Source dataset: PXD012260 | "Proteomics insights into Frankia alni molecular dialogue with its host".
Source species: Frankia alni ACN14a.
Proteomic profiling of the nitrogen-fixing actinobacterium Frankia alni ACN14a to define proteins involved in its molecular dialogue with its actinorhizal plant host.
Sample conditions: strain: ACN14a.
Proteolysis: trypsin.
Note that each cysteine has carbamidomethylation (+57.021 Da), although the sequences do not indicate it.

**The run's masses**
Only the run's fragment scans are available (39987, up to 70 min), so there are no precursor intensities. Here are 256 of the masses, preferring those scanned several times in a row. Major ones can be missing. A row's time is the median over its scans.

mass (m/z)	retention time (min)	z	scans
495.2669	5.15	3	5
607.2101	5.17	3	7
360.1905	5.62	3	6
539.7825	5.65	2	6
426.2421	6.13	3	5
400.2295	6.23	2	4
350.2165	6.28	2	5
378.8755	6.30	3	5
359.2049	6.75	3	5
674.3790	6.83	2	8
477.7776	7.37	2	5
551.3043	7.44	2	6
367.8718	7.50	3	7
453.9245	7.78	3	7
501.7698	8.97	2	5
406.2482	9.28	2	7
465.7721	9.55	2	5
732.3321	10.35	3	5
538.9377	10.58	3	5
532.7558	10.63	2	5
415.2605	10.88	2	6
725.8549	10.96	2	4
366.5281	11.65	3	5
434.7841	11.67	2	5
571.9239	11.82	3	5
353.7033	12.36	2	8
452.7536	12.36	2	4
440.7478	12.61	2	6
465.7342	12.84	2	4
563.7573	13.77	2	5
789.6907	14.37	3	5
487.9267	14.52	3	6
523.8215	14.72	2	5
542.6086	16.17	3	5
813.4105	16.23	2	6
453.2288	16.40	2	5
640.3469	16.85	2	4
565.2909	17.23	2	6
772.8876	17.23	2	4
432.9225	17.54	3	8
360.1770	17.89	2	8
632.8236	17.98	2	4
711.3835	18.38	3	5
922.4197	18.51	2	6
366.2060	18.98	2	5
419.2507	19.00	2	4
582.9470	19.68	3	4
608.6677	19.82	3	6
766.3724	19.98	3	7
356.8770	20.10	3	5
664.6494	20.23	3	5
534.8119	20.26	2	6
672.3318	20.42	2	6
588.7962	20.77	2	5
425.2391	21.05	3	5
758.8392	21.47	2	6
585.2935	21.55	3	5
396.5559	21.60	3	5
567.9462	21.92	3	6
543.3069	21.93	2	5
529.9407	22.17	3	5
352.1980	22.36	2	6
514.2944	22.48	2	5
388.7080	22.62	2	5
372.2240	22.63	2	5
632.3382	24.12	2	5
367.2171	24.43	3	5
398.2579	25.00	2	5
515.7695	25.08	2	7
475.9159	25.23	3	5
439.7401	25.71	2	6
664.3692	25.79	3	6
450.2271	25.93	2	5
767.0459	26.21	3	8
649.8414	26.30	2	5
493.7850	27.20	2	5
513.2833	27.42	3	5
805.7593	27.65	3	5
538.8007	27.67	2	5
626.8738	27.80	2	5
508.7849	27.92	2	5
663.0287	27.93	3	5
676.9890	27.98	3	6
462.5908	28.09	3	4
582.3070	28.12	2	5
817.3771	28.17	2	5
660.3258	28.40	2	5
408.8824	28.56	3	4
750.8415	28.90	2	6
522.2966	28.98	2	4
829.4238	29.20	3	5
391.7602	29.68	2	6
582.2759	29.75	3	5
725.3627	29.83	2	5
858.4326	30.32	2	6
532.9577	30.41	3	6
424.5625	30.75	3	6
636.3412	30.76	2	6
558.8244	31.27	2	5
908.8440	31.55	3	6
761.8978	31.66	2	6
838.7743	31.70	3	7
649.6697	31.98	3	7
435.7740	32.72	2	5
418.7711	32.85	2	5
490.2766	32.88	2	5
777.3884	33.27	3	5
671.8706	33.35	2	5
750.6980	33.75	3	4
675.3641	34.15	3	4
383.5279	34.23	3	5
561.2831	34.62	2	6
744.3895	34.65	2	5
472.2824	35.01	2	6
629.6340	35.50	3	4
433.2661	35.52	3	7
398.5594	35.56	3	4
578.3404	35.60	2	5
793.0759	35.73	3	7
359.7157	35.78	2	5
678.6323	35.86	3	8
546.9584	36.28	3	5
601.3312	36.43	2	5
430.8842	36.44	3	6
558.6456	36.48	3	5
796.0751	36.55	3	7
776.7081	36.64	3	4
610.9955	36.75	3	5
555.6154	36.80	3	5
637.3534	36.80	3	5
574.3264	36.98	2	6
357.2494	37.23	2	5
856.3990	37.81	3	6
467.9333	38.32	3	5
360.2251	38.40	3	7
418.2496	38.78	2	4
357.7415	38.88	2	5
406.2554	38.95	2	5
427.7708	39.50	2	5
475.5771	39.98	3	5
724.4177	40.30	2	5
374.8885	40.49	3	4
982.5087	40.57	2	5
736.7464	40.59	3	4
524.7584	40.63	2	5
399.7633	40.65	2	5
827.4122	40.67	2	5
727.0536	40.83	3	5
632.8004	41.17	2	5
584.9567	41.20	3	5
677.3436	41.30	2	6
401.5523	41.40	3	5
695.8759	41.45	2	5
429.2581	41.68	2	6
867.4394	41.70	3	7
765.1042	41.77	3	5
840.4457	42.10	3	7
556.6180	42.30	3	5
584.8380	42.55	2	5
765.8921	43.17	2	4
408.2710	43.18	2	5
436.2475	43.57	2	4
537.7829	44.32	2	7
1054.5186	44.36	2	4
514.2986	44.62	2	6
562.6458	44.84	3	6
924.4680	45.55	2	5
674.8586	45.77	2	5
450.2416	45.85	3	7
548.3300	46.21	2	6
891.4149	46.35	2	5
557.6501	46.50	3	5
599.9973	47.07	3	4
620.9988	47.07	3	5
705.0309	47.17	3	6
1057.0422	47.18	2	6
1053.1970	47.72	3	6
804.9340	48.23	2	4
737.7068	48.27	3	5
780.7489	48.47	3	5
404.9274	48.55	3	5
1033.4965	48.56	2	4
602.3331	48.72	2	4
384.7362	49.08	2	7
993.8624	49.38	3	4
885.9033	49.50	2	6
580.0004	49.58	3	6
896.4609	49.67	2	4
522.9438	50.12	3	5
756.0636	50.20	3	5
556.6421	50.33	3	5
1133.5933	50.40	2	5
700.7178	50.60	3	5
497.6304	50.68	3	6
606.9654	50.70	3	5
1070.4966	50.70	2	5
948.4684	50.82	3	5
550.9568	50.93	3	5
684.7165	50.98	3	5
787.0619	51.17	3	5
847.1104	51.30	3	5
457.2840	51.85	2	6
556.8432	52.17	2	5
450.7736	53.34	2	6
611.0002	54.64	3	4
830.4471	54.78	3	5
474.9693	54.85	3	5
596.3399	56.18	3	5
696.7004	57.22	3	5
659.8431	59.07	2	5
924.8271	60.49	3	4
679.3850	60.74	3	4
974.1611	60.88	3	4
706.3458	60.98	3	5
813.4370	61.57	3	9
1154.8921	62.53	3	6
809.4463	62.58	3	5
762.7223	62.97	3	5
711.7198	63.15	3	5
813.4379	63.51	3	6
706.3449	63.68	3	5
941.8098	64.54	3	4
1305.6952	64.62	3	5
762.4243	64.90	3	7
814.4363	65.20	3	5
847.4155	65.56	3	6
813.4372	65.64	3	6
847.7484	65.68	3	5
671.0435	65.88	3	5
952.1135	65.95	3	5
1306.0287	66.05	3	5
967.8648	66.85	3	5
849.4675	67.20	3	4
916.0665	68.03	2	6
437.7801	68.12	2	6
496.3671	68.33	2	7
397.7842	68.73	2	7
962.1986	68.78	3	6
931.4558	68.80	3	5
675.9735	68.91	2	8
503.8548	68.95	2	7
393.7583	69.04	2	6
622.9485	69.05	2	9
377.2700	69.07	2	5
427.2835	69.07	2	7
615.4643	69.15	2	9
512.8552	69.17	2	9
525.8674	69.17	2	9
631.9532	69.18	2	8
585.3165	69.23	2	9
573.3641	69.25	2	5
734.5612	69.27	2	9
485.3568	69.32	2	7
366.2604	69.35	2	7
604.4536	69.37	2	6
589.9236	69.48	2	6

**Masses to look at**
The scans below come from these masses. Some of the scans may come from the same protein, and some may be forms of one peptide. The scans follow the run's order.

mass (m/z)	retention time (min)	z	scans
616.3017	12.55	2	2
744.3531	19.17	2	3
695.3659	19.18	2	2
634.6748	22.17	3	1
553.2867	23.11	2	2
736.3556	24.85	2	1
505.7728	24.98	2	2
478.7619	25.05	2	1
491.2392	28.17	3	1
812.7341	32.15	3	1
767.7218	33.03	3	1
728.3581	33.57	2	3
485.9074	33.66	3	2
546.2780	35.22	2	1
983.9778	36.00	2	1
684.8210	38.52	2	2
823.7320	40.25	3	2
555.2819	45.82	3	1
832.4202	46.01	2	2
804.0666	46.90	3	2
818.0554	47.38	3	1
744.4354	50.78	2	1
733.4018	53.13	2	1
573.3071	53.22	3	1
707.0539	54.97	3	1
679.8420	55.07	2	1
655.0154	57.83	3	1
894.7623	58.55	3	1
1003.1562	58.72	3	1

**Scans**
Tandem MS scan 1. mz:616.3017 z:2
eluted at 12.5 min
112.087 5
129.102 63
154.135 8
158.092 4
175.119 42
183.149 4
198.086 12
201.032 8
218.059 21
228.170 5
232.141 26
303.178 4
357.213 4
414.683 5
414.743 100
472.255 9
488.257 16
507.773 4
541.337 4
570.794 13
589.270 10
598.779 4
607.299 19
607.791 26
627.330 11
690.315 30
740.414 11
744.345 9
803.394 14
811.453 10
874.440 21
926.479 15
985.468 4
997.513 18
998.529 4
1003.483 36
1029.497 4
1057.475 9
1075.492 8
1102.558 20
Labelled peaks:
414.74 y8^2
175.12 y1
607.79 p-NH3^2
218.06 b2
607.30 p-H2O^2
997.51 y10-NH3
488.26 y5
926.48 y9-NH3
740.41 y7-NH3
627.33 y6-NH3
811.45 y8-NH3
472.26 y9^2
1057.48 b11
744.35 b7
112.09 imm(R-NH3)
303.18 y3
158.09 y1-NH3
507.77 y10^2
ID: GCADALRGQGAR
Certainty: 0.99

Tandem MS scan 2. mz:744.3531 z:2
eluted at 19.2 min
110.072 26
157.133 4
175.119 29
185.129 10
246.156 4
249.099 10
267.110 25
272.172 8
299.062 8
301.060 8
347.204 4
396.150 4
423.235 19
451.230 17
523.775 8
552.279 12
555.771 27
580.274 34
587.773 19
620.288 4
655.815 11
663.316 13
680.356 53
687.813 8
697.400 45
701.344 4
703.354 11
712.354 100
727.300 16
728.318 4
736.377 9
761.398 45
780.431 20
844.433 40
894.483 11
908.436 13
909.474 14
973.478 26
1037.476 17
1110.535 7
Labelled peaks:
712.35 p-CH4SO^2
697.40 y7-CH4SO
761.40 y7
844.43 y8-CH4SO
580.27 b5
175.12 y1
555.77 y10-CH4SO^2
973.48 y9-CH4SO
110.07 imm(H)
587.77 y10^2
423.24 a4
451.23 b4
1037.48 y9
908.44 y8
552.28 a5
655.82 y12-CH4SO^2
185.13 b2
687.81 y12^2
1110.54 y10-CH4SO
396.15 int(EHE)
347.20 y3
157.13 a2
ID: LAEHEM[+15.9949]PGLM[+15.9949]ATR
Certainty: 0.99

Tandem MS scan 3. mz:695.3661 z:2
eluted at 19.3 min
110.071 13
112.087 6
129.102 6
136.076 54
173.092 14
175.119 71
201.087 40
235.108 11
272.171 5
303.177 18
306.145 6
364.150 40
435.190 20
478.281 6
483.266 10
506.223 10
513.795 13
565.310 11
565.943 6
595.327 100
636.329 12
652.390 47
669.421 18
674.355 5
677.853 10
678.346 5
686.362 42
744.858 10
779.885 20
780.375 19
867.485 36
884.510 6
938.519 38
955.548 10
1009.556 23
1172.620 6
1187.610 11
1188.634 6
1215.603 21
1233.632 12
Labelled peaks:
595.33 y11^2
175.12 y1
136.08 imm(Y)
652.39 y6-NH3
686.36 p-H2O^2
364.15 b3
201.09 b2
938.52 y9-NH3
867.49 y8-NH3
1009.56 y10-NH3
1215.60 b12
435.19 b4
669.42 y6
303.18 y3
173.09 a2
513.80 y10^2
235.11 int(YA)
955.55 y9
506.22 b5
884.51 y8
1172.62 y11-NH3
112.09 imm(R-NH3)
306.15 int(YAA)
478.28 y9^2
ID: AEYAASQPLRGAR
Certainty: 0.99

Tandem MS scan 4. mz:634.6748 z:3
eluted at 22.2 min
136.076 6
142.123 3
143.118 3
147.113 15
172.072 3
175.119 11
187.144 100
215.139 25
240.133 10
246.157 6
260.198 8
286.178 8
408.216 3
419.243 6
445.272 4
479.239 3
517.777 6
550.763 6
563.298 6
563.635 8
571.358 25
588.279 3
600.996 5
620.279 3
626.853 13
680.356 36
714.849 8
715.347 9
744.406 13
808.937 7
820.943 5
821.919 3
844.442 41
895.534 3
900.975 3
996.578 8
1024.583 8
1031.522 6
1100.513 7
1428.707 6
Labelled peaks:
187.14 a2
844.44 y15^2
680.36 y12^2
215.14 b2
147.11 y1
744.41 y13^2
260.20 y2
563.64 y15^3 iso1
286.18 b3
808.94 y14^2
563.30 y15^3
1031.52 y9-H2O
601.00 y16^3
445.27 y4
900.98 y16^2
821.92 b15^2
ID: TIAEKPGRW[+15.9949]TETAANIK
Certainty: 0.60
Alternative assignments: TIAEKP[+15.9949]GRWTETAANIK (0.10)

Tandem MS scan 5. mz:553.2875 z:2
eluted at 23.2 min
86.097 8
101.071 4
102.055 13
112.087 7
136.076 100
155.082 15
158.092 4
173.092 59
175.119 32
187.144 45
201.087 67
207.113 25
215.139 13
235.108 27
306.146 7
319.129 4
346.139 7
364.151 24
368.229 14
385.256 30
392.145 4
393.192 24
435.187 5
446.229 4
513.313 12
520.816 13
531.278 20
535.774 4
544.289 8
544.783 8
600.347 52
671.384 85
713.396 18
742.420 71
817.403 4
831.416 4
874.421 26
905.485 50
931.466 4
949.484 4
Compared with scan 3, the neutral mass is about 284.16 Da lighter. Shared peaks include scan 3's b2, b3, b4 and y1. Moved by the same mass: that scan's y6 to 385.26 (y3 here), y8 to 600.35 (y5 here), y9 to 671.38 (y6 here).
Labelled peaks:
136.08 imm(Y)
671.38 y6
742.42 y7
201.09 b2
173.09 a2
600.35 y5
905.49 y8
175.12 y1
385.26 y3
235.11 int(YA)
207.11 int(YA-CO)
364.15 b3
368.23 y3-NH3
102.06 imm(E)
513.31 y4
86.10 imm(L/I)
346.14 b3-H2O
306.15 int(YAA)
112.09 imm(R-NH3)
435.19 b4
158.09 y1-NH3
101.07 imm(Q)
ID: AEYAASQPLR
Certainty: 0.99

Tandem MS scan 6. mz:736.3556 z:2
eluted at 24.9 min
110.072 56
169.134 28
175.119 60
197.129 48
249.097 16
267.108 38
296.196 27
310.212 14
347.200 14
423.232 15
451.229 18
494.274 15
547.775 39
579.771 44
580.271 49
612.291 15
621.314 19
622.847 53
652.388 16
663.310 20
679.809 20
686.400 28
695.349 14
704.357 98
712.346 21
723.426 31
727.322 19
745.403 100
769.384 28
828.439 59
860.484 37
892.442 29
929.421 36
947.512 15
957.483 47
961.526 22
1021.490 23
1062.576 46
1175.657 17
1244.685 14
Against scan 2, this peptide measures about 16.00 Da lighter. The peaks in common include scan 2's b4, b5, y1 and y3. Shifted by that mass, divided by the ion's charge: that scan's y7 to 745.40, y8 to 892.44, y9 to 1021.49, y10^2 to 579.77, y12^2 to 679.81.
Labelled peaks:
745.40 y7
704.36 p-CH4SO^2
175.12 y1
828.44 y8-CH4SO
110.07 imm(H)
580.27 b5
957.48 y9-CH4SO
579.77 y10^2
547.78 y10-CH4SO^2
892.44 y8
1021.49 y9
663.31 b6-CH4SO
679.81 y12^2
727.32 b6
451.23 b4
423.23 a4
347.20 y3
ID: LAEHEM[+15.9949]PGLMATR
Certainty: 0.99

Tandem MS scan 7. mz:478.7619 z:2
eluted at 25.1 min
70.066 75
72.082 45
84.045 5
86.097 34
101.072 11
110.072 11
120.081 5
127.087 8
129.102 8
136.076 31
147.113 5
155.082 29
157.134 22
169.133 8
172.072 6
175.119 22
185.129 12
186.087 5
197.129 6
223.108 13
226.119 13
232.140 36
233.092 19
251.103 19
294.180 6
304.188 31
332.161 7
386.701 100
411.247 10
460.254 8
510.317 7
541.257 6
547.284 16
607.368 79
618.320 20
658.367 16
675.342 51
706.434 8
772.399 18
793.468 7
Labelled peaks:
386.70 y8^2
70.07 imm(P)
675.34 y7
232.14 y2
86.10 imm(L/I)
155.08 int(PG)
157.13 a2
175.12 y1
618.32 y6
772.40 y8
547.28 y5
226.12 int(APG)
185.13 b2
127.09 int(PG-CO)
460.25 y4
ID: LAPGASLDGR
Certainty: 0.99

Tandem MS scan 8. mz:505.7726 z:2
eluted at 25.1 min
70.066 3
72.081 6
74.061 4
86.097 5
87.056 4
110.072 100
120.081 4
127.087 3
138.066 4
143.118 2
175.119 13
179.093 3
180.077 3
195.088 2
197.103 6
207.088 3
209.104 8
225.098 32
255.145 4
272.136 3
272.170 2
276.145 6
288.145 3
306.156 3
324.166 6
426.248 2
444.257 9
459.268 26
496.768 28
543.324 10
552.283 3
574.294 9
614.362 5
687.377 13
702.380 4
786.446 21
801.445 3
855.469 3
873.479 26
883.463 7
Labelled peaks:
110.07 imm(H)
225.10 b2
496.77 p-H2O^2
459.27 y4
873.48 y8
786.45 y7
687.38 y6
175.12 y1
574.29 y5
197.10 a2
72.08 imm(V)
324.17 b3
86.10 imm(L/I)
87.06 imm(N)
552.28 b5
207.09 b2-H2O
855.47 y8-H2O
272.14 y2-NH3
306.16 b3-H2O
ID: HSVIDGLNR
Certainty: 0.99

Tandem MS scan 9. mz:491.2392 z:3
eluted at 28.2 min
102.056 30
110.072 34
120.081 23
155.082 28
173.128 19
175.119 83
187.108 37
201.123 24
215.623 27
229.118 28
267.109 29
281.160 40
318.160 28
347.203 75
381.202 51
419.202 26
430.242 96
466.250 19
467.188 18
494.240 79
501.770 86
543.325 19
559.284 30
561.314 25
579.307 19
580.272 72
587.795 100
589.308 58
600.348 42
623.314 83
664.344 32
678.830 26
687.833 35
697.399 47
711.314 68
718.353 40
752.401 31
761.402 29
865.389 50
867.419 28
Same neutral mass as scan 6, at another charge, but 3 min later. A modification may sit on another residue here, which would move the fragments between the two sites. Recurring here: that scan's b5, y1 and y3.
Labelled peaks:
430.24 y4-CH4SO
175.12 y1
494.24 y4
347.20 y3
580.27 b5
711.31 b6
589.31 y5-H2O
381.20 y7^2
865.39 b8
697.40 y7-CH4SO
600.35 y6-CH4SO
110.07 imm(H)
664.34 y6
102.06 imm(E)
761.40 y7
543.33 y5-CH4SO
467.19 int(AEHE)
ID: LAEHEMPGLM[+15.9949]ATR
Certainty: 0.99

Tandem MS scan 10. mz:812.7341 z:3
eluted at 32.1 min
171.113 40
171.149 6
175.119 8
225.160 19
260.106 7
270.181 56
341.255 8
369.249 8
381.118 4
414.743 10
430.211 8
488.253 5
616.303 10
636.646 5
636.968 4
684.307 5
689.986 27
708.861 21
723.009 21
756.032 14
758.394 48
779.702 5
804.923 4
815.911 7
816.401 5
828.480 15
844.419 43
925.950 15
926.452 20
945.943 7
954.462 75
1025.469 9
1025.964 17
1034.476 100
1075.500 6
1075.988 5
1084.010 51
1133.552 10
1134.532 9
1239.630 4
Compared with scan 1, the neutral mass is about 1204.59 Da heavier. The peaks in common include scan 1's y1, y5 and y8^2.
Labelled peaks:
1034.48 y20^2
954.46 y19^2
270.18 b3
1084.01 y21^2
758.39 y15^2
844.42 y17^2
171.11 b2
723.01 y21^3
708.86 y14^2
926.45 y18^2 iso1
1025.96 y20-NH3^2
925.95 y18^2
828.48 y8
756.03 y22^3
414.74 y8^2
1133.55 y22^2
616.30 y12^2
1025.47 y20-H2O^2
341.26 a4
175.12 y1
430.21 int(AVVC)
369.25 b4
815.91 y16^2
260.11 int(VC)
945.94 y19-NH3^2
1075.50 y21-NH3^2
488.25 y5
ID: VAVVCGYGDVGKGCADALRGQGAR
Certainty: 0.99

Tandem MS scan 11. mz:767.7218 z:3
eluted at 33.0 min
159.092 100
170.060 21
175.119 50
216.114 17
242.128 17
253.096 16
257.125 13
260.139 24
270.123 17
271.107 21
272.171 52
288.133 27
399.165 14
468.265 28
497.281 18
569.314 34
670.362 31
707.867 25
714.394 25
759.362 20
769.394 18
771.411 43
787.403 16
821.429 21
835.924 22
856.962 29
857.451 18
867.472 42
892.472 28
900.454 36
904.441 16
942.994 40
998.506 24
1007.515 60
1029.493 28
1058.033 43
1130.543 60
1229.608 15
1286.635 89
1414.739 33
Labelled peaks:
159.09 imm(W)
1286.64 y12
1007.52 y19^2
1130.54 y10
175.12 y1
771.41 y7
1058.03 y20^2
942.99 y18^2
900.45 y8
569.31 y5
1414.74 y13
670.36 y6
856.96 y16^2
892.47 y17^2
1029.49 y9
468.27 y4
288.13 b2
707.87 y13^2
260.14 a2
998.51 b9-NH3
821.43 y15^2
270.12 b2-H2O
1229.61 y11
399.17 b3-H2O
257.13 int(AAN)
ID: WTETAANIKGVTEETTTGVHR
Certainty: 0.99

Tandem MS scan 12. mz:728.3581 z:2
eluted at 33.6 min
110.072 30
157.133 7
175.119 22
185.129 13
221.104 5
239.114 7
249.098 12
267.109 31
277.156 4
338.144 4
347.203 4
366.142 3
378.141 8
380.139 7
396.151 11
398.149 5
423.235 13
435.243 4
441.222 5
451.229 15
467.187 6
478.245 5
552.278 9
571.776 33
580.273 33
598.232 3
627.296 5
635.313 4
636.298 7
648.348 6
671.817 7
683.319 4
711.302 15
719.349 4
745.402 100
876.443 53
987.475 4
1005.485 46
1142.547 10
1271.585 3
Relative to scan 9, the neutral mass is about 15.99 Da lighter. Shared peaks include scan 9's b5, y1 and y3. Moved by the same mass: that scan's y4 to 478.25, y6 to 648.35, y7 to 745.40.
Labelled peaks:
745.40 y7
876.44 y8
1005.49 y9
580.27 b5
571.78 y10^2
267.11 int(EH)
110.07 imm(H)
175.12 y1
451.23 b4
423.24 a4
185.13 b2
249.10 int(EH-H2O)
396.15 int(EHE)
1142.55 y10
552.28 a5
378.14 int(EHE-H2O)
380.14 int(HEM-H2O)
671.82 y12^2
636.30 y11^2
157.13 a2
239.11 int(EH-CO)
467.19 int(AEHE)
648.35 y6
478.25 y4
398.15 int(HEM)
627.30 y11-H2O^2
338.14 int(AEH)
719.35 p-H2O^2
347.20 y3
987.48 y9-H2O
1271.59 y11
ID: LAEHEMPGLMATR
Certainty: 0.99

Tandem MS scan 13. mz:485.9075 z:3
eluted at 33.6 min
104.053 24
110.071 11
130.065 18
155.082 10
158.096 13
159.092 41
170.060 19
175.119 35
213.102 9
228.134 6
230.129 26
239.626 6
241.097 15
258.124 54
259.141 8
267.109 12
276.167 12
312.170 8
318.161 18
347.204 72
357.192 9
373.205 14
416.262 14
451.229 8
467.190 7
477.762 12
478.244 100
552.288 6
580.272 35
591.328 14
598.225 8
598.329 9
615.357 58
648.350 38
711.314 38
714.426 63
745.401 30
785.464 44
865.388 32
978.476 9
Same neutral mass as scan 12, in a different charge state and at about the same time. Shared peaks include that scan's b4, b5, y1, y3, y4, y6 and y7.
Labelled peaks:
478.24 y4
347.20 y3
711.31 b6
648.35 y6
580.27 b5
175.12 y1
865.39 b8
745.40 y7
104.05 imm(M)
591.33 y5
373.21 y7^2
276.17 y2
267.11 int(EH)
110.07 imm(H)
155.08 int(PG)
978.48 b9
451.23 b4
259.14 y2-NH3
467.19 int(AEHE)
239.63 y4^2
ID: LAEHEMPGLMATR
Certainty: 0.99
Further peaks fit a co-eluting peptide: WAVQAAAVR (2+), giving b2 258.12, b3 357.19, y4 416.26, y6 615.36, y7 714.43, y8 785.46

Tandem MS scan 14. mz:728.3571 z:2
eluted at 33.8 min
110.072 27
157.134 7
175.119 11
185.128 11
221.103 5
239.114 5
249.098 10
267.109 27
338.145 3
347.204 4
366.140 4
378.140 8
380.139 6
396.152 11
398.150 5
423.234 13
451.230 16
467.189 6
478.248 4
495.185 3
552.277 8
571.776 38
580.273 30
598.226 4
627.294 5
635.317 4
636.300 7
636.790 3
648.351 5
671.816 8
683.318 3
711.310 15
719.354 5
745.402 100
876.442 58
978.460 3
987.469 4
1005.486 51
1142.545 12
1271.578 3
The same neutral mass as scan 13, at another charge and at about the same time. The peaks in common include scan 13's b4, b5, b6, y1, y3, y4, y6 and y7.
Labelled peaks:
745.40 y7
876.44 y8
1005.49 y9
571.78 y10^2
580.27 b5
267.11 int(EH)
110.07 imm(H)
451.23 b4
711.31 b6
423.23 a4
1142.55 y10
175.12 y1
185.13 b2
396.15 int(EHE)
249.10 int(EH-H2O)
552.28 a5
671.82 y12^2
378.14 int(EHE-H2O)
636.30 y11^2
157.13 a2
467.19 int(AEHE)
380.14 int(HEM-H2O)
648.35 y6
398.15 int(HEM)
719.35 p-H2O^2
627.29 y11-H2O^2
239.11 int(EH-CO)
478.25 y4
347.20 y3
987.47 y9-H2O
683.32 a6
338.15 int(AEH)
1271.58 y11
ID: LAEHEMPGLMATR
Certainty: 0.99

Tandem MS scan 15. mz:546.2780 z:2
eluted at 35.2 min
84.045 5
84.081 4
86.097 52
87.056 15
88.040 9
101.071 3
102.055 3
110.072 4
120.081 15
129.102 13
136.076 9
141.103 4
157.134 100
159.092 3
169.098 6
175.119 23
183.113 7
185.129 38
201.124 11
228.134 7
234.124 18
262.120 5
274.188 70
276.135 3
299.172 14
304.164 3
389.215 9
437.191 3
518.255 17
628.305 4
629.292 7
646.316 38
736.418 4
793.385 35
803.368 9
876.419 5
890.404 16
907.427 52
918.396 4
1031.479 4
Labelled peaks:
157.13 a2
274.19 y2
86.10 imm(L/I)
907.43 y7
185.13 b2
646.32 y5
793.39 y6
175.12 y1
234.12 int(NF-CO)
518.26 y4
890.40 y7-NH3
87.06 imm(N)
120.08 imm(F)
299.17 b3
88.04 imm(D)
389.22 y3
228.13 int(LN)
629.29 y5-NH3
84.05 imm(E-H2O)
262.12 int(NF)
628.31 y5-H2O
101.07 imm(Q)
102.06 imm(E)
276.14 int(FQ)
ID: ALNFQEDVR
Certainty: 0.99

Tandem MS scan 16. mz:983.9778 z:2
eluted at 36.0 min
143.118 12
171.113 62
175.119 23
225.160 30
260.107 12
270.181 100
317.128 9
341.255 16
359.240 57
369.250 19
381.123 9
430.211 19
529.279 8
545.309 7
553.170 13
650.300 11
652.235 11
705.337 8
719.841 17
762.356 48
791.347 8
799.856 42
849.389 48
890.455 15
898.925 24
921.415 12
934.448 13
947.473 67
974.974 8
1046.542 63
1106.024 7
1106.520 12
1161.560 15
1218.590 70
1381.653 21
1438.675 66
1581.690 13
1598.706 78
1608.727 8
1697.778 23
Against scan 10, the neutral mass is about 469.24 Da lighter. Recurring here: that scan's b2, b3, b4 and y1. Shifted by that mass, divided by the ion's charge: that scan's y8 to 359.24 (y3 here), y19^2 to 719.84 (y14^2 here), y20^2 to 799.86 (y15^2 here), y21^2 to 849.39 (y16^2 here), y22^2 to 898.93 (y17^2 here).
Labelled peaks:
270.18 b3
1598.71 y15
1218.59 y12
947.47 y9
1438.68 y14
1046.54 y10
171.11 b2
359.24 y3
762.36 y7
849.39 y16^2
799.86 y15^2
898.93 y17^2
175.12 y1
1697.78 y16
1381.65 y13
430.21 int(AVVC)
369.25 b4
719.84 y14^2
341.26 a4
1161.56 y11
890.46 y8
1581.69 y15-NH3
934.45 y18^2
143.12 a2
921.42 b9
260.11 int(VC)
317.13 int(VCG)
381.12 int(CGY)
1608.73 b16
705.34 y6
791.35 y15-NH3^2
529.28 b5
974.97 p-H2O^2
545.31 y5
ID: VAVVCGYGDVGKGCADALR
Certainty: 0.99

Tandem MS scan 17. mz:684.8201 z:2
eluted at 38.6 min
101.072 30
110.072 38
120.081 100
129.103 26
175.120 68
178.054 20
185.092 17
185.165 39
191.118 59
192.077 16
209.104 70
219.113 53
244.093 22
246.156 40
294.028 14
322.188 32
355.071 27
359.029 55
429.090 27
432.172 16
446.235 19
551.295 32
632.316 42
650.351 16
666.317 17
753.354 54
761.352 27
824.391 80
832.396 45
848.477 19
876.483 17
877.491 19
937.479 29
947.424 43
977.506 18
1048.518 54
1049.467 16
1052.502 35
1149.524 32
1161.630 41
Labelled peaks:
120.08 imm(F)
824.39 y8
175.12 y1
753.35 y7
246.16 y2
1052.50 y10
551.30 y5
101.07 imm(Q)
937.48 y9
666.32 y6
432.17 b4
ID: TSQDLASDFASAR
Certainty: 0.99

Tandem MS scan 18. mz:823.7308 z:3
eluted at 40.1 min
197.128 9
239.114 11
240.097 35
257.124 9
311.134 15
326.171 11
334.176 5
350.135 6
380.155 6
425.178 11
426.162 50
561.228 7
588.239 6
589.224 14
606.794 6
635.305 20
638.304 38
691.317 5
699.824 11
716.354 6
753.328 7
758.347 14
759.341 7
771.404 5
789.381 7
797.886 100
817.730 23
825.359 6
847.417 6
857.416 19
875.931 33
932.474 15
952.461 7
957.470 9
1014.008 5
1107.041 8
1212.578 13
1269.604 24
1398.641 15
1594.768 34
Labelled peaks:
797.89 y13^2
426.16 b4-NH3
638.30 y4
240.10 b2-NH3
1594.77 y13
875.93 y15^2
1269.60 y10
817.73 p-H2O^3
635.31 y10^2
857.42 b8-H2O
311.13 b3-NH3
932.47 y16^2
1398.64 y11
589.22 b5-NH3
758.35 b7-H2O
1212.58 y9
699.82 y11^2
239.11 b2-H2O
425.18 b4-H2O
326.17 int(PVE)
197.13 int(VP)
257.12 b2
1107.04 y19^2
753.33 y5
789.38 y13-NH3^2
952.46 y7
350.14 int(ADY)
588.24 b5-H2O
847.42 y14^2
606.79 y9^2
1014.01 y17^2
334.18 int(YIG)
691.32 y11-NH3^2
ID: QQADYIGVPVEGPYKADHYRY
Certainty: 0.99

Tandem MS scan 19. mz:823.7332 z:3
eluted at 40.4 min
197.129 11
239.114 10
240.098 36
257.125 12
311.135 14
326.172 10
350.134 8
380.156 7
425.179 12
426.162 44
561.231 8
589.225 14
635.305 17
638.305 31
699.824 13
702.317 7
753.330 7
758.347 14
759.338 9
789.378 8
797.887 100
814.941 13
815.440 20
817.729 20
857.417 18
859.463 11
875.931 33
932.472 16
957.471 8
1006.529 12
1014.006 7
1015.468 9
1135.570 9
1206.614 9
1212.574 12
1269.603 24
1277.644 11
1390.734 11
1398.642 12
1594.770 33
Same precursor as scan 18 and at about the same time. The peaks in common include that scan's y10^2, y11, y11^2, y13, y13^2, y15^2, y16^2 and y17^2.
Labelled peaks:
797.89 y13^2
426.16 b4-NH3
240.10 b2-NH3
1594.77 y13
875.93 y15^2
638.31 y4
1269.60 y10
817.73 p-H2O^3
857.42 b8-H2O
635.31 y10^2
932.47 y16^2
589.23 b5-NH3
758.35 b7-H2O
311.14 b3-NH3
699.82 y11^2
1212.57 y9
257.13 b2
425.18 b4-H2O
1398.64 y11
197.13 int(VP)
239.11 b2-H2O
326.17 int(PVE)
759.34 b7-NH3
789.38 y13-NH3^2
350.13 int(ADY)
702.32 b6-NH3
1014.01 y17^2
753.33 y5
ID: QQADYIGVPVEGPYKADHYRY
Certainty: 0.99
Further peaks fit a co-eluting peptide: QKLAAEFGATDIVAGR (2+), giving y9 859.46, y10 1006.53, y11 1135.57, y12 1206.61, y13 1277.64, y14 1390.73

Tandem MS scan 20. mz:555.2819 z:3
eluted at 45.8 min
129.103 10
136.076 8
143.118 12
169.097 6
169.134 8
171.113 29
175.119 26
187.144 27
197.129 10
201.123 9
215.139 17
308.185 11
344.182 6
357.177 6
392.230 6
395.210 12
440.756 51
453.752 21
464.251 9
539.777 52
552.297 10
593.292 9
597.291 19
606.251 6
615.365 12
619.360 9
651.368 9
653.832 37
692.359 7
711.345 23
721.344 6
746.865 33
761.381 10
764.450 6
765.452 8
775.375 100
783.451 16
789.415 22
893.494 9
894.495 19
Against scan 18, this peptide measures about 805.35 Da lighter. Moved by the same mass, divided by the ion's charge: that scan's y10 to 464.25 (y4 here), y11 to 593.29 (y5 here), y13 to 789.42 (y7 here), y13^2 to 395.21 (y7^2 here).
Labelled peaks:
789.42 y7
395.21 y7^2
129.10 y1-H2O
464.25 y4
593.29 y5
136.08 imm(Y)
692.36 y6
606.25 b5
ID: QQADYIGVPVEGPYK
Certainty: 0.90
Alternative assignments: LGADIDGDRMPFTVR via the M+1 peak (0.05)

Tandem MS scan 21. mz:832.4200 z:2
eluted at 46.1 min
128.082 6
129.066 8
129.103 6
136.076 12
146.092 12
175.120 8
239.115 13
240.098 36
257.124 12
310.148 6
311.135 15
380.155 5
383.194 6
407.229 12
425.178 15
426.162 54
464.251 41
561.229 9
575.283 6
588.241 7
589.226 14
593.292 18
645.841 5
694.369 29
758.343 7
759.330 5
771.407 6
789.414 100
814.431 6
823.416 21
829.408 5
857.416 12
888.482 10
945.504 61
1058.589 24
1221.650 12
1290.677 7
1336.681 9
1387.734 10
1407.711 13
Same neutral mass as scan 20, at another charge and at about the same time. The peaks in common include scan 20's y4, y5 and y7.
Labelled peaks:
789.41 y7
945.50 y9
426.16 b4-NH3
464.25 y4
240.10 b2-NH3
1058.59 y10
823.42 p-H2O^2
593.29 y5
425.18 b4-H2O
311.14 b3-NH3
589.23 b5-NH3
1407.71 y13
239.12 b2-H2O
257.12 b2
1221.65 y11
136.08 imm(Y)
407.23 y3
857.42 b8-H2O
888.48 y8
1336.68 y12
588.24 b5-H2O
758.34 b7-H2O
310.15 b3-H2O
575.28 y5-H2O
129.10 y1-H2O
771.41 y7-H2O
383.19 int(PVEG)
759.33 b7-NH3
ID: QQADYIGVPVEGPYK
Certainty: 0.99

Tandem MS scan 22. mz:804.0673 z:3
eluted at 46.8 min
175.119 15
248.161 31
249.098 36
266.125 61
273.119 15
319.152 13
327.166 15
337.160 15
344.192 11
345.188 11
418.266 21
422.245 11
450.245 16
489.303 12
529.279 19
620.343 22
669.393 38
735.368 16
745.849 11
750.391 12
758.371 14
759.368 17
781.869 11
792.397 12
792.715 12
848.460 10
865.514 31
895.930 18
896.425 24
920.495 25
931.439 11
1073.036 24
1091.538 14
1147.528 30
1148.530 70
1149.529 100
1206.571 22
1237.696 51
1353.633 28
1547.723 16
Labelled peaks:
266.13 b2
249.10 b2-NH3
248.16 y2
1353.63 y12
920.50 b9
896.43 b16^2 iso1
1073.04 y20^2
1206.57 y11
620.34 y6
418.27 y4
529.28 b10^2
895.93 b16^2
1547.72 y14
450.25 b4
735.37 y7
337.16 b3
1091.54 y10
319.15 b3-H2O
489.30 y5
750.39 b7
781.87 b14^2
931.44 y17^2
745.85 y13^2
848.46 y8
ID: HQAIVSNIGHFDNEIDMAGLTK
Certainty: 0.99
Further peaks fit a co-eluting peptide: GTNVPAGFPVPPGATVK (2+), giving b3 273.12, y7 669.39, y9 865.51, y13 1237.70

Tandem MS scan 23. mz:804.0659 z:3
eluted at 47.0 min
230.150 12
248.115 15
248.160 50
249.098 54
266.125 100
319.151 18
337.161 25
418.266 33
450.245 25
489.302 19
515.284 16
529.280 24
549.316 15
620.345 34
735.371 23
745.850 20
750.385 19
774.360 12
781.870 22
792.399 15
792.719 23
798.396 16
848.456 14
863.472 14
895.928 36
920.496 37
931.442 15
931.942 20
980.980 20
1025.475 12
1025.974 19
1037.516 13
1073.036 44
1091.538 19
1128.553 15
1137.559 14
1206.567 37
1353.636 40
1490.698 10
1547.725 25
Same precursor as scan 22 and at about the same time. Shared peaks include scan 22's y8, y10, y11, y12, y13^2, y14, y17^2 and y20^2.
Labelled peaks:
266.13 b2
249.10 b2-NH3
248.16 y2
1073.04 y20^2
1353.64 y12
920.50 b9
1206.57 y11
895.93 b16^2
620.35 y6
418.27 y4
450.25 b4
1547.73 y14
337.16 b3
529.28 b10^2
735.37 y7
781.87 b14^2
745.85 y13^2
931.94 y17^2 iso1
980.98 y18^2
750.39 b7
1025.97 b19^2 iso1
489.30 y5
1091.54 y10
319.15 b3-H2O
798.40 p-NH3^3
549.32 b5
248.12 b2-H2O
931.44 y17^2
1128.55 y21-NH3^2
848.46 y8
863.47 b8
1037.52 y19^2
1025.48 b19^2
774.36 y14^2
230.15 y2-H2O
1490.70 y13
ID: HQAIVSNIGHFDNEIDMAGLTK
Certainty: 0.99

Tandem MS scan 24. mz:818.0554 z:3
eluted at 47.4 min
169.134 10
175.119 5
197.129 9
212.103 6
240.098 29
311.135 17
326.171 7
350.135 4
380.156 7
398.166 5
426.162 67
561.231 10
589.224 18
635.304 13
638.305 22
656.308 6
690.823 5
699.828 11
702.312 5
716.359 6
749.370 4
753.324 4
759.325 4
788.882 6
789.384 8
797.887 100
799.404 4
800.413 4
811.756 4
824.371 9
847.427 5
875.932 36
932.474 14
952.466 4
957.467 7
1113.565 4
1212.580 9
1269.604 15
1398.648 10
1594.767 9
Relative to scan 18, the neutral mass is about 17.03 Da lighter. Recurring here: that scan's y10^2, y11, y11^2, y13, y13^2, y14^2, y15^2 and y16^2. Shifted by that mass: that scan's b2 to 240.10.
Labelled peaks:
797.89 y13^2
426.16 b4
875.93 y15^2
240.10 b2
638.31 y4
589.22 b5
311.14 b3
1269.60 y10
932.47 y16^2
635.30 y10^2
699.83 y11^2
1398.65 y11
169.13 int(VP-CO)
561.23 a5
1212.58 y9
1594.77 y13
824.37 y6
197.13 int(VP)
789.38 y13-H2O^2 iso1
326.17 int(PVE)
788.88 y13-H2O^2
212.10 a2
847.43 y14^2
690.82 y11-H2O^2
702.31 b6
398.17 a4
759.33 b7
350.14 int(ADY)
753.32 y5
952.47 y7
ID: [-17.0265]-QQADYIGVPVEGPYKADHYRY
Certainty: 0.99

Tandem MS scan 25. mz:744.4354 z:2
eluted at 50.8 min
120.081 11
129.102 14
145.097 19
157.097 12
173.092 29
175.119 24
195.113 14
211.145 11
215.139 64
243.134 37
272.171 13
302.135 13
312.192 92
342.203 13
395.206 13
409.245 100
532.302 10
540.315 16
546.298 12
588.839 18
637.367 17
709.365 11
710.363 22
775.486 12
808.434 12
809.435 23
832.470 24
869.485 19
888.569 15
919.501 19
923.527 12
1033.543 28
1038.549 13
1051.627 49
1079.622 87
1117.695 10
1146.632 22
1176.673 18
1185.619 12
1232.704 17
Labelled peaks:
409.25 y4
312.19 y3
1079.62 b10
215.14 y2
1051.63 a10
869.49 b8
1176.67 b11
588.84 b11^2
1232.70 y11
637.37 b12^2
540.32 b10^2
888.57 y8
195.11 int(PP)
129.10 a2
775.49 y7
157.10 b2
211.15 int(PL)
ID: VGVDTQLRPLPPPV
Certainty: 0.99
Further peaks fit a co-eluting peptide: TAEFDIVYGGGISR (2+), giving b2 173.09, y1 175.12, b3 302.14, y6 546.30, y7 709.37, y8 808.43

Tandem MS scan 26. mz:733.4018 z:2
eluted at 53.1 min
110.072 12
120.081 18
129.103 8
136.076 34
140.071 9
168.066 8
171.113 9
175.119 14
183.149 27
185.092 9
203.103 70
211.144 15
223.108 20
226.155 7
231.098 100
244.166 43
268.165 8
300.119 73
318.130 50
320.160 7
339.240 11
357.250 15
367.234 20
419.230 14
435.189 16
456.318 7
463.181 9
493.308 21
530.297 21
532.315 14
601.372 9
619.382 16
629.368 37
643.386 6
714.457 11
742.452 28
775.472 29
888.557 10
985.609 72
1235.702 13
Labelled peaks:
231.10 b2
300.12 b3-H2O
985.61 y9
203.10 a2
318.13 b3
244.17 y2
629.37 int(PIGVYV)
136.08 imm(Y)
775.47 y7
183.15 int(PI-CO)
530.30 int(PIGVY)
493.31 y9^2
367.23 int(PIGV)
619.38 y5
211.14 int(PI)
357.25 y3
419.23 int(GVYV)
1235.70 y11
339.24 y3-H2O
888.56 y8
463.18 b4-H2O
171.11 int(IG)
268.17 int(PIG)
129.10 y1-H2O
320.16 int(GVY)
226.16 y2-H2O
456.32 y4
ID: TESYPIGVYVLPK
Certainty: 0.99

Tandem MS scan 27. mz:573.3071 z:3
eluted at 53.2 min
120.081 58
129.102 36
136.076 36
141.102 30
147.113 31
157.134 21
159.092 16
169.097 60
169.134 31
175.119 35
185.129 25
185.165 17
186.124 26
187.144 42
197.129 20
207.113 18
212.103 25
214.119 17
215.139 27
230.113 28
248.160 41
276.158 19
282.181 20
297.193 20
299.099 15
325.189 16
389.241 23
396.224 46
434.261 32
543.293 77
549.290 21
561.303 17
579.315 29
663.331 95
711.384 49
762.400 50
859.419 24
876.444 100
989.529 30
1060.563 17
Labelled peaks:
876.44 y8
663.33 y6
543.29 b6-H2O
169.10 int(PA)
120.08 imm(F)
762.40 y7
711.38 b8-H2O
396.22 b5-H2O
187.14 int(TL-CO)
248.16 y2
129.10 y1-H2O
434.26 y4
147.11 y1
989.53 y9
141.10 int(PA-CO)
579.32 y11^2
230.11 b3
215.14 int(TL)
186.12 int(NV-CO)
185.13 int(LA)
212.10 b3-H2O
859.42 y8-NH3
549.29 y5
157.13 int(LA-CO)
282.18 int(PAI)
197.13 int(TL-H2O)
561.30 b6
214.12 int(NV)
1060.56 y10
325.19 b4-H2O
ID: AGTLAFPAINVNDSVTK
Certainty: 0.99

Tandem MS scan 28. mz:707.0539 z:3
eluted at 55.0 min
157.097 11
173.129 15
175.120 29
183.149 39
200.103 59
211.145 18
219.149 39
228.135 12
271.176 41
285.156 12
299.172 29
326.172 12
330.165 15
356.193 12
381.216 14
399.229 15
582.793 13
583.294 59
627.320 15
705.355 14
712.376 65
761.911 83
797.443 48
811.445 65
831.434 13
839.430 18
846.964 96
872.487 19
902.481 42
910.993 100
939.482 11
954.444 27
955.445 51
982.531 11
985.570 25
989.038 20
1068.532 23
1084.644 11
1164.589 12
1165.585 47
Labelled peaks:
910.99 y17^2
846.96 y16^2
761.91 y14^2
811.45 y15^2
712.38 y13^2
200.10 b3
583.29 y10-NH3^2
797.44 y6
1165.59 y10-NH3
902.48 y17-NH3^2
271.18 a4
299.17 b4
175.12 y1
989.04 y19^2
627.32 y11^2
399.23 y6^2
228.14 int(VQ)
356.19 int(AGVQ)
285.16 int(GVQ)
1164.59 y10-H2O
157.10 int(GV)
ID: AAGVQAVVGIAQAADFATFRR
Certainty: 0.99
Further peaks fit a co-eluting peptide: TDIVIQEIVIDR (2+), giving b3 330.17, y7 872.49, y8 985.57, y9 1084.64

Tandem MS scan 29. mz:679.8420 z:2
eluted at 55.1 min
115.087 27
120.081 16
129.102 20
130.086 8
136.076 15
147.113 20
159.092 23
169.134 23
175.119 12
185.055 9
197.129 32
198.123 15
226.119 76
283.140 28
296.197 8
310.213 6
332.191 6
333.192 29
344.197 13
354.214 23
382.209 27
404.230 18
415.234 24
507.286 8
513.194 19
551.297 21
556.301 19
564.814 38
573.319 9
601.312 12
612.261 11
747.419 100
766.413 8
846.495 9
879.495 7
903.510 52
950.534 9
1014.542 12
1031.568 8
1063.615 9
Labelled peaks:
747.42 y6
226.12 int(PQ)
903.51 y8
564.81 y10^2
197.13 int(VP)
333.19 y2
283.14 int(PQG)
382.21 int(PQGV)
415.23 y7-NH3^2
159.09 imm(W)
169.13 int(VP-CO)
551.30 y4
147.11 y1
129.10 y1-H2O
556.30 y10-NH3^2
513.19 b5
404.23 y3
120.08 imm(F)
198.12 int(PQ-CO)
344.20 int(PVF)
1014.54 y9-NH3
601.31 int(PVFAW)
612.26 b6
846.50 y7
1031.57 y9
130.09 y1-NH3
296.20 int(VPV)
ID: DDPQGVPVFAWK
Certainty: 0.99

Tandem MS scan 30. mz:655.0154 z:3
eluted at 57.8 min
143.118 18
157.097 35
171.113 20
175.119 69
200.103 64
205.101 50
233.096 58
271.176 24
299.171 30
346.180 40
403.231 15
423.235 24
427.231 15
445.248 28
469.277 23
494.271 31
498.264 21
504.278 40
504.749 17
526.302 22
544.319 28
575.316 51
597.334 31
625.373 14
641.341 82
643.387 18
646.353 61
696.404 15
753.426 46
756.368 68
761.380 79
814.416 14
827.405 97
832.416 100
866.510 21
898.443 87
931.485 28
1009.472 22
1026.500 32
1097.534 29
Compared with scan 28, the neutral mass is about 156.12 Da lighter. Recurring here: scan 28's b3, b4 and y1. Moved by the same mass: that scan's y6 to 641.34 (y5 here).
Labelled peaks:
827.41 y7
898.44 y8
641.34 y5
175.12 y1
756.37 y6
200.10 b3
753.43 b9
157.10 int(GV)
1026.50 y9
494.27 y4
597.33 b7
299.17 b4
1097.53 y10
423.24 y3
271.18 a4
1009.47 y9-NH3
498.26 b6
866.51 b10
171.11 int(AV)
143.12 int(AV-CO)
504.75 y9-H2O^2
696.40 b8
427.23 b5
ID: AAGVQAVVGIAQAADFATFR
Certainty: 0.99

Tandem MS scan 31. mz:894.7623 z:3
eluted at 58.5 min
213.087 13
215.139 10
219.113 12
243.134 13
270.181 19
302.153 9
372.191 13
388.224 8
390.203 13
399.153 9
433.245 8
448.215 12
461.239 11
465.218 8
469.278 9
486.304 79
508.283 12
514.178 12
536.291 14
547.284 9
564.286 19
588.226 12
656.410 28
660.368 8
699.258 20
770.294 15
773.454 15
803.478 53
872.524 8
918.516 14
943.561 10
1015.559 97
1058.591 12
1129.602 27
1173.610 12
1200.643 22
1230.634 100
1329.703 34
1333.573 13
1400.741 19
Labelled peaks:
1015.56 y9
486.30 y4
803.48 y7
1329.70 y12-H2O
656.41 y6
1129.60 y10
1200.64 y11
270.18 b3
1400.74 y13-H2O
564.29 b5
536.29 a5
213.09 int(PD)
1333.57 b13
219.11 int(AF)
514.18 int(PADDD)
508.28 y9^2
215.14 int(TI)
302.15 int(GLM)
469.28 y4-NH3
399.15 int(PADD)
465.22 int(GLMY)
ID: VGLMYPADDDGQAFANPDFGIPTIR via the M+2 peak
Certainty: 0.90

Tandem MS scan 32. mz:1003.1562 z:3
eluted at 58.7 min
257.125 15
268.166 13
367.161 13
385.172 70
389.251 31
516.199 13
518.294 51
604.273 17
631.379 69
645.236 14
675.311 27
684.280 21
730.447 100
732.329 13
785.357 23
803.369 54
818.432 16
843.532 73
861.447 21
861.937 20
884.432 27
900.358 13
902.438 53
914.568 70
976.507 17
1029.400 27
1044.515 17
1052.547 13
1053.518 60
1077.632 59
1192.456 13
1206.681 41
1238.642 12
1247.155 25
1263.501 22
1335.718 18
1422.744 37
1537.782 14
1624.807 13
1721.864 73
Labelled peaks:
730.45 y6
843.53 y7
1721.86 y15
385.17 int(PATD)
914.57 y8
631.38 y5
1053.52 y19^2
1077.63 y9
803.37 b9
902.44 b10
518.29 y4
1206.68 y10
1422.74 y12
389.25 y3
675.31 b7
884.43 b10-H2O
785.36 b9-H2O
1335.72 y11
1044.52 y19-H2O^2
604.27 b6
257.13 b3
645.24 int(PSDSEE)
1537.78 y13
268.17 int(AVP)
732.33 b8
1624.81 y14
ID: GAQFEAAGAVPATDPSDSEEYAIVLETLR
Certainty: 0.99

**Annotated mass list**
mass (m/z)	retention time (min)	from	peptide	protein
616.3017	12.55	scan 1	GCADALRGQGAR	ahcY
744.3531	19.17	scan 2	LAEHEM[+15.9949]PGLM[+15.9949]ATR	ahcY
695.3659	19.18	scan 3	AEYAASQPLRGAR	ahcY
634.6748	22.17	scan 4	TIAEKPGRW[+15.9949]TETAANIK (uncertain)	ahcY, if the peptide is right
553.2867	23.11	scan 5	AEYAASQPLR	ahcY
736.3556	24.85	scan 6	LAEHEM[+15.9949]PGLMATR	ahcY
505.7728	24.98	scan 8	HSVIDGLNR	ahcY
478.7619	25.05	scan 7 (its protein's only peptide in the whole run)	LAPGASLDGR	Cupin type-2 domain-containing protein (Q0RGV2) (rests on one peptide)
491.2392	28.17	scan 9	LAEHEMPGLM[+15.9949]ATR	ahcY
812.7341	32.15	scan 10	VAVVCGYGDVGKGCADALRGQGAR	ahcY
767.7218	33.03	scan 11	WTETAANIKGVTEETTTGVHR	ahcY
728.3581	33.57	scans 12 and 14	LAEHEMPGLMATR	ahcY
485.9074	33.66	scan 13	LAEHEMPGLMATR	ahcY
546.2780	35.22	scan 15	ALNFQEDVR	ABC transporter substrate-binding protein (Q0RRL1)
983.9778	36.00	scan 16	VAVVCGYGDVGKGCADALR	ahcY
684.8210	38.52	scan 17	TSQDLASDFASAR	ABC transporter substrate-binding protein (Q0RRL1)
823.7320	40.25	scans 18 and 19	QQADYIGVPVEGPYKADHYRY	ahcY
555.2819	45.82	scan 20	QQADYIGVPVEGPYK	ahcY
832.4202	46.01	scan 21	QQADYIGVPVEGPYK	ahcY
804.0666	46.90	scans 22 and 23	HQAIVSNIGHFDNEIDMAGLTK	ahcY
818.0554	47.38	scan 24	[-17.0265]-QQADYIGVPVEGPYKADHYRY	ahcY
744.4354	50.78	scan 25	VGVDTQLRPLPPPV	ABC transporter substrate-binding protein (Q0RRL1)
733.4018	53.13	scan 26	TESYPIGVYVLPK	ahcY
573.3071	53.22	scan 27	AGTLAFPAINVNDSVTK	ahcY
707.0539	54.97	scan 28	AAGVQAVVGIAQAADFATFRR	ABC transporter substrate-binding protein (Q0RRL1)
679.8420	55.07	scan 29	DDPQGVPVFAWK	ahcY
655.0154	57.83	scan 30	AAGVQAVVGIAQAADFATFR	ABC transporter substrate-binding protein (Q0RRL1)
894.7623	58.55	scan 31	VGLMYPADDDGQAFANPDFGIPTIR via the M+2 peak	ABC transporter substrate-binding protein (Q0RRL1)
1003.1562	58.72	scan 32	GAQFEAAGAVPATDPSDSEEYAIVLETLR	ahcY

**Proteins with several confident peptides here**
- Scans 1, 2, 3, 5, 6, 8, 9, 10, 11, 12, 13, 14, 16, 18, 19, 20, 21, 22, 23, 24, 26, 27, 29 and 32: 15 peptides of Adenosylhomocysteinase (ahcY, Q0RAY6). These scans cover residues 11-36, 88-99, 139-167, 177-197, 204-220, 231-239, 249-272, 326-347, 411-423 and 447-467 of its 467 residues. Scan 4 may belong here too.
- Scans 15, 17, 25, 28, 30 and 31: 6 peptides of ABC transporter substrate-binding protein (FRAAL1144, Q0RRL1). These scans cover residues 164-188, 218-238, 255-263, 292-304 and 395-408 of its 408 residues.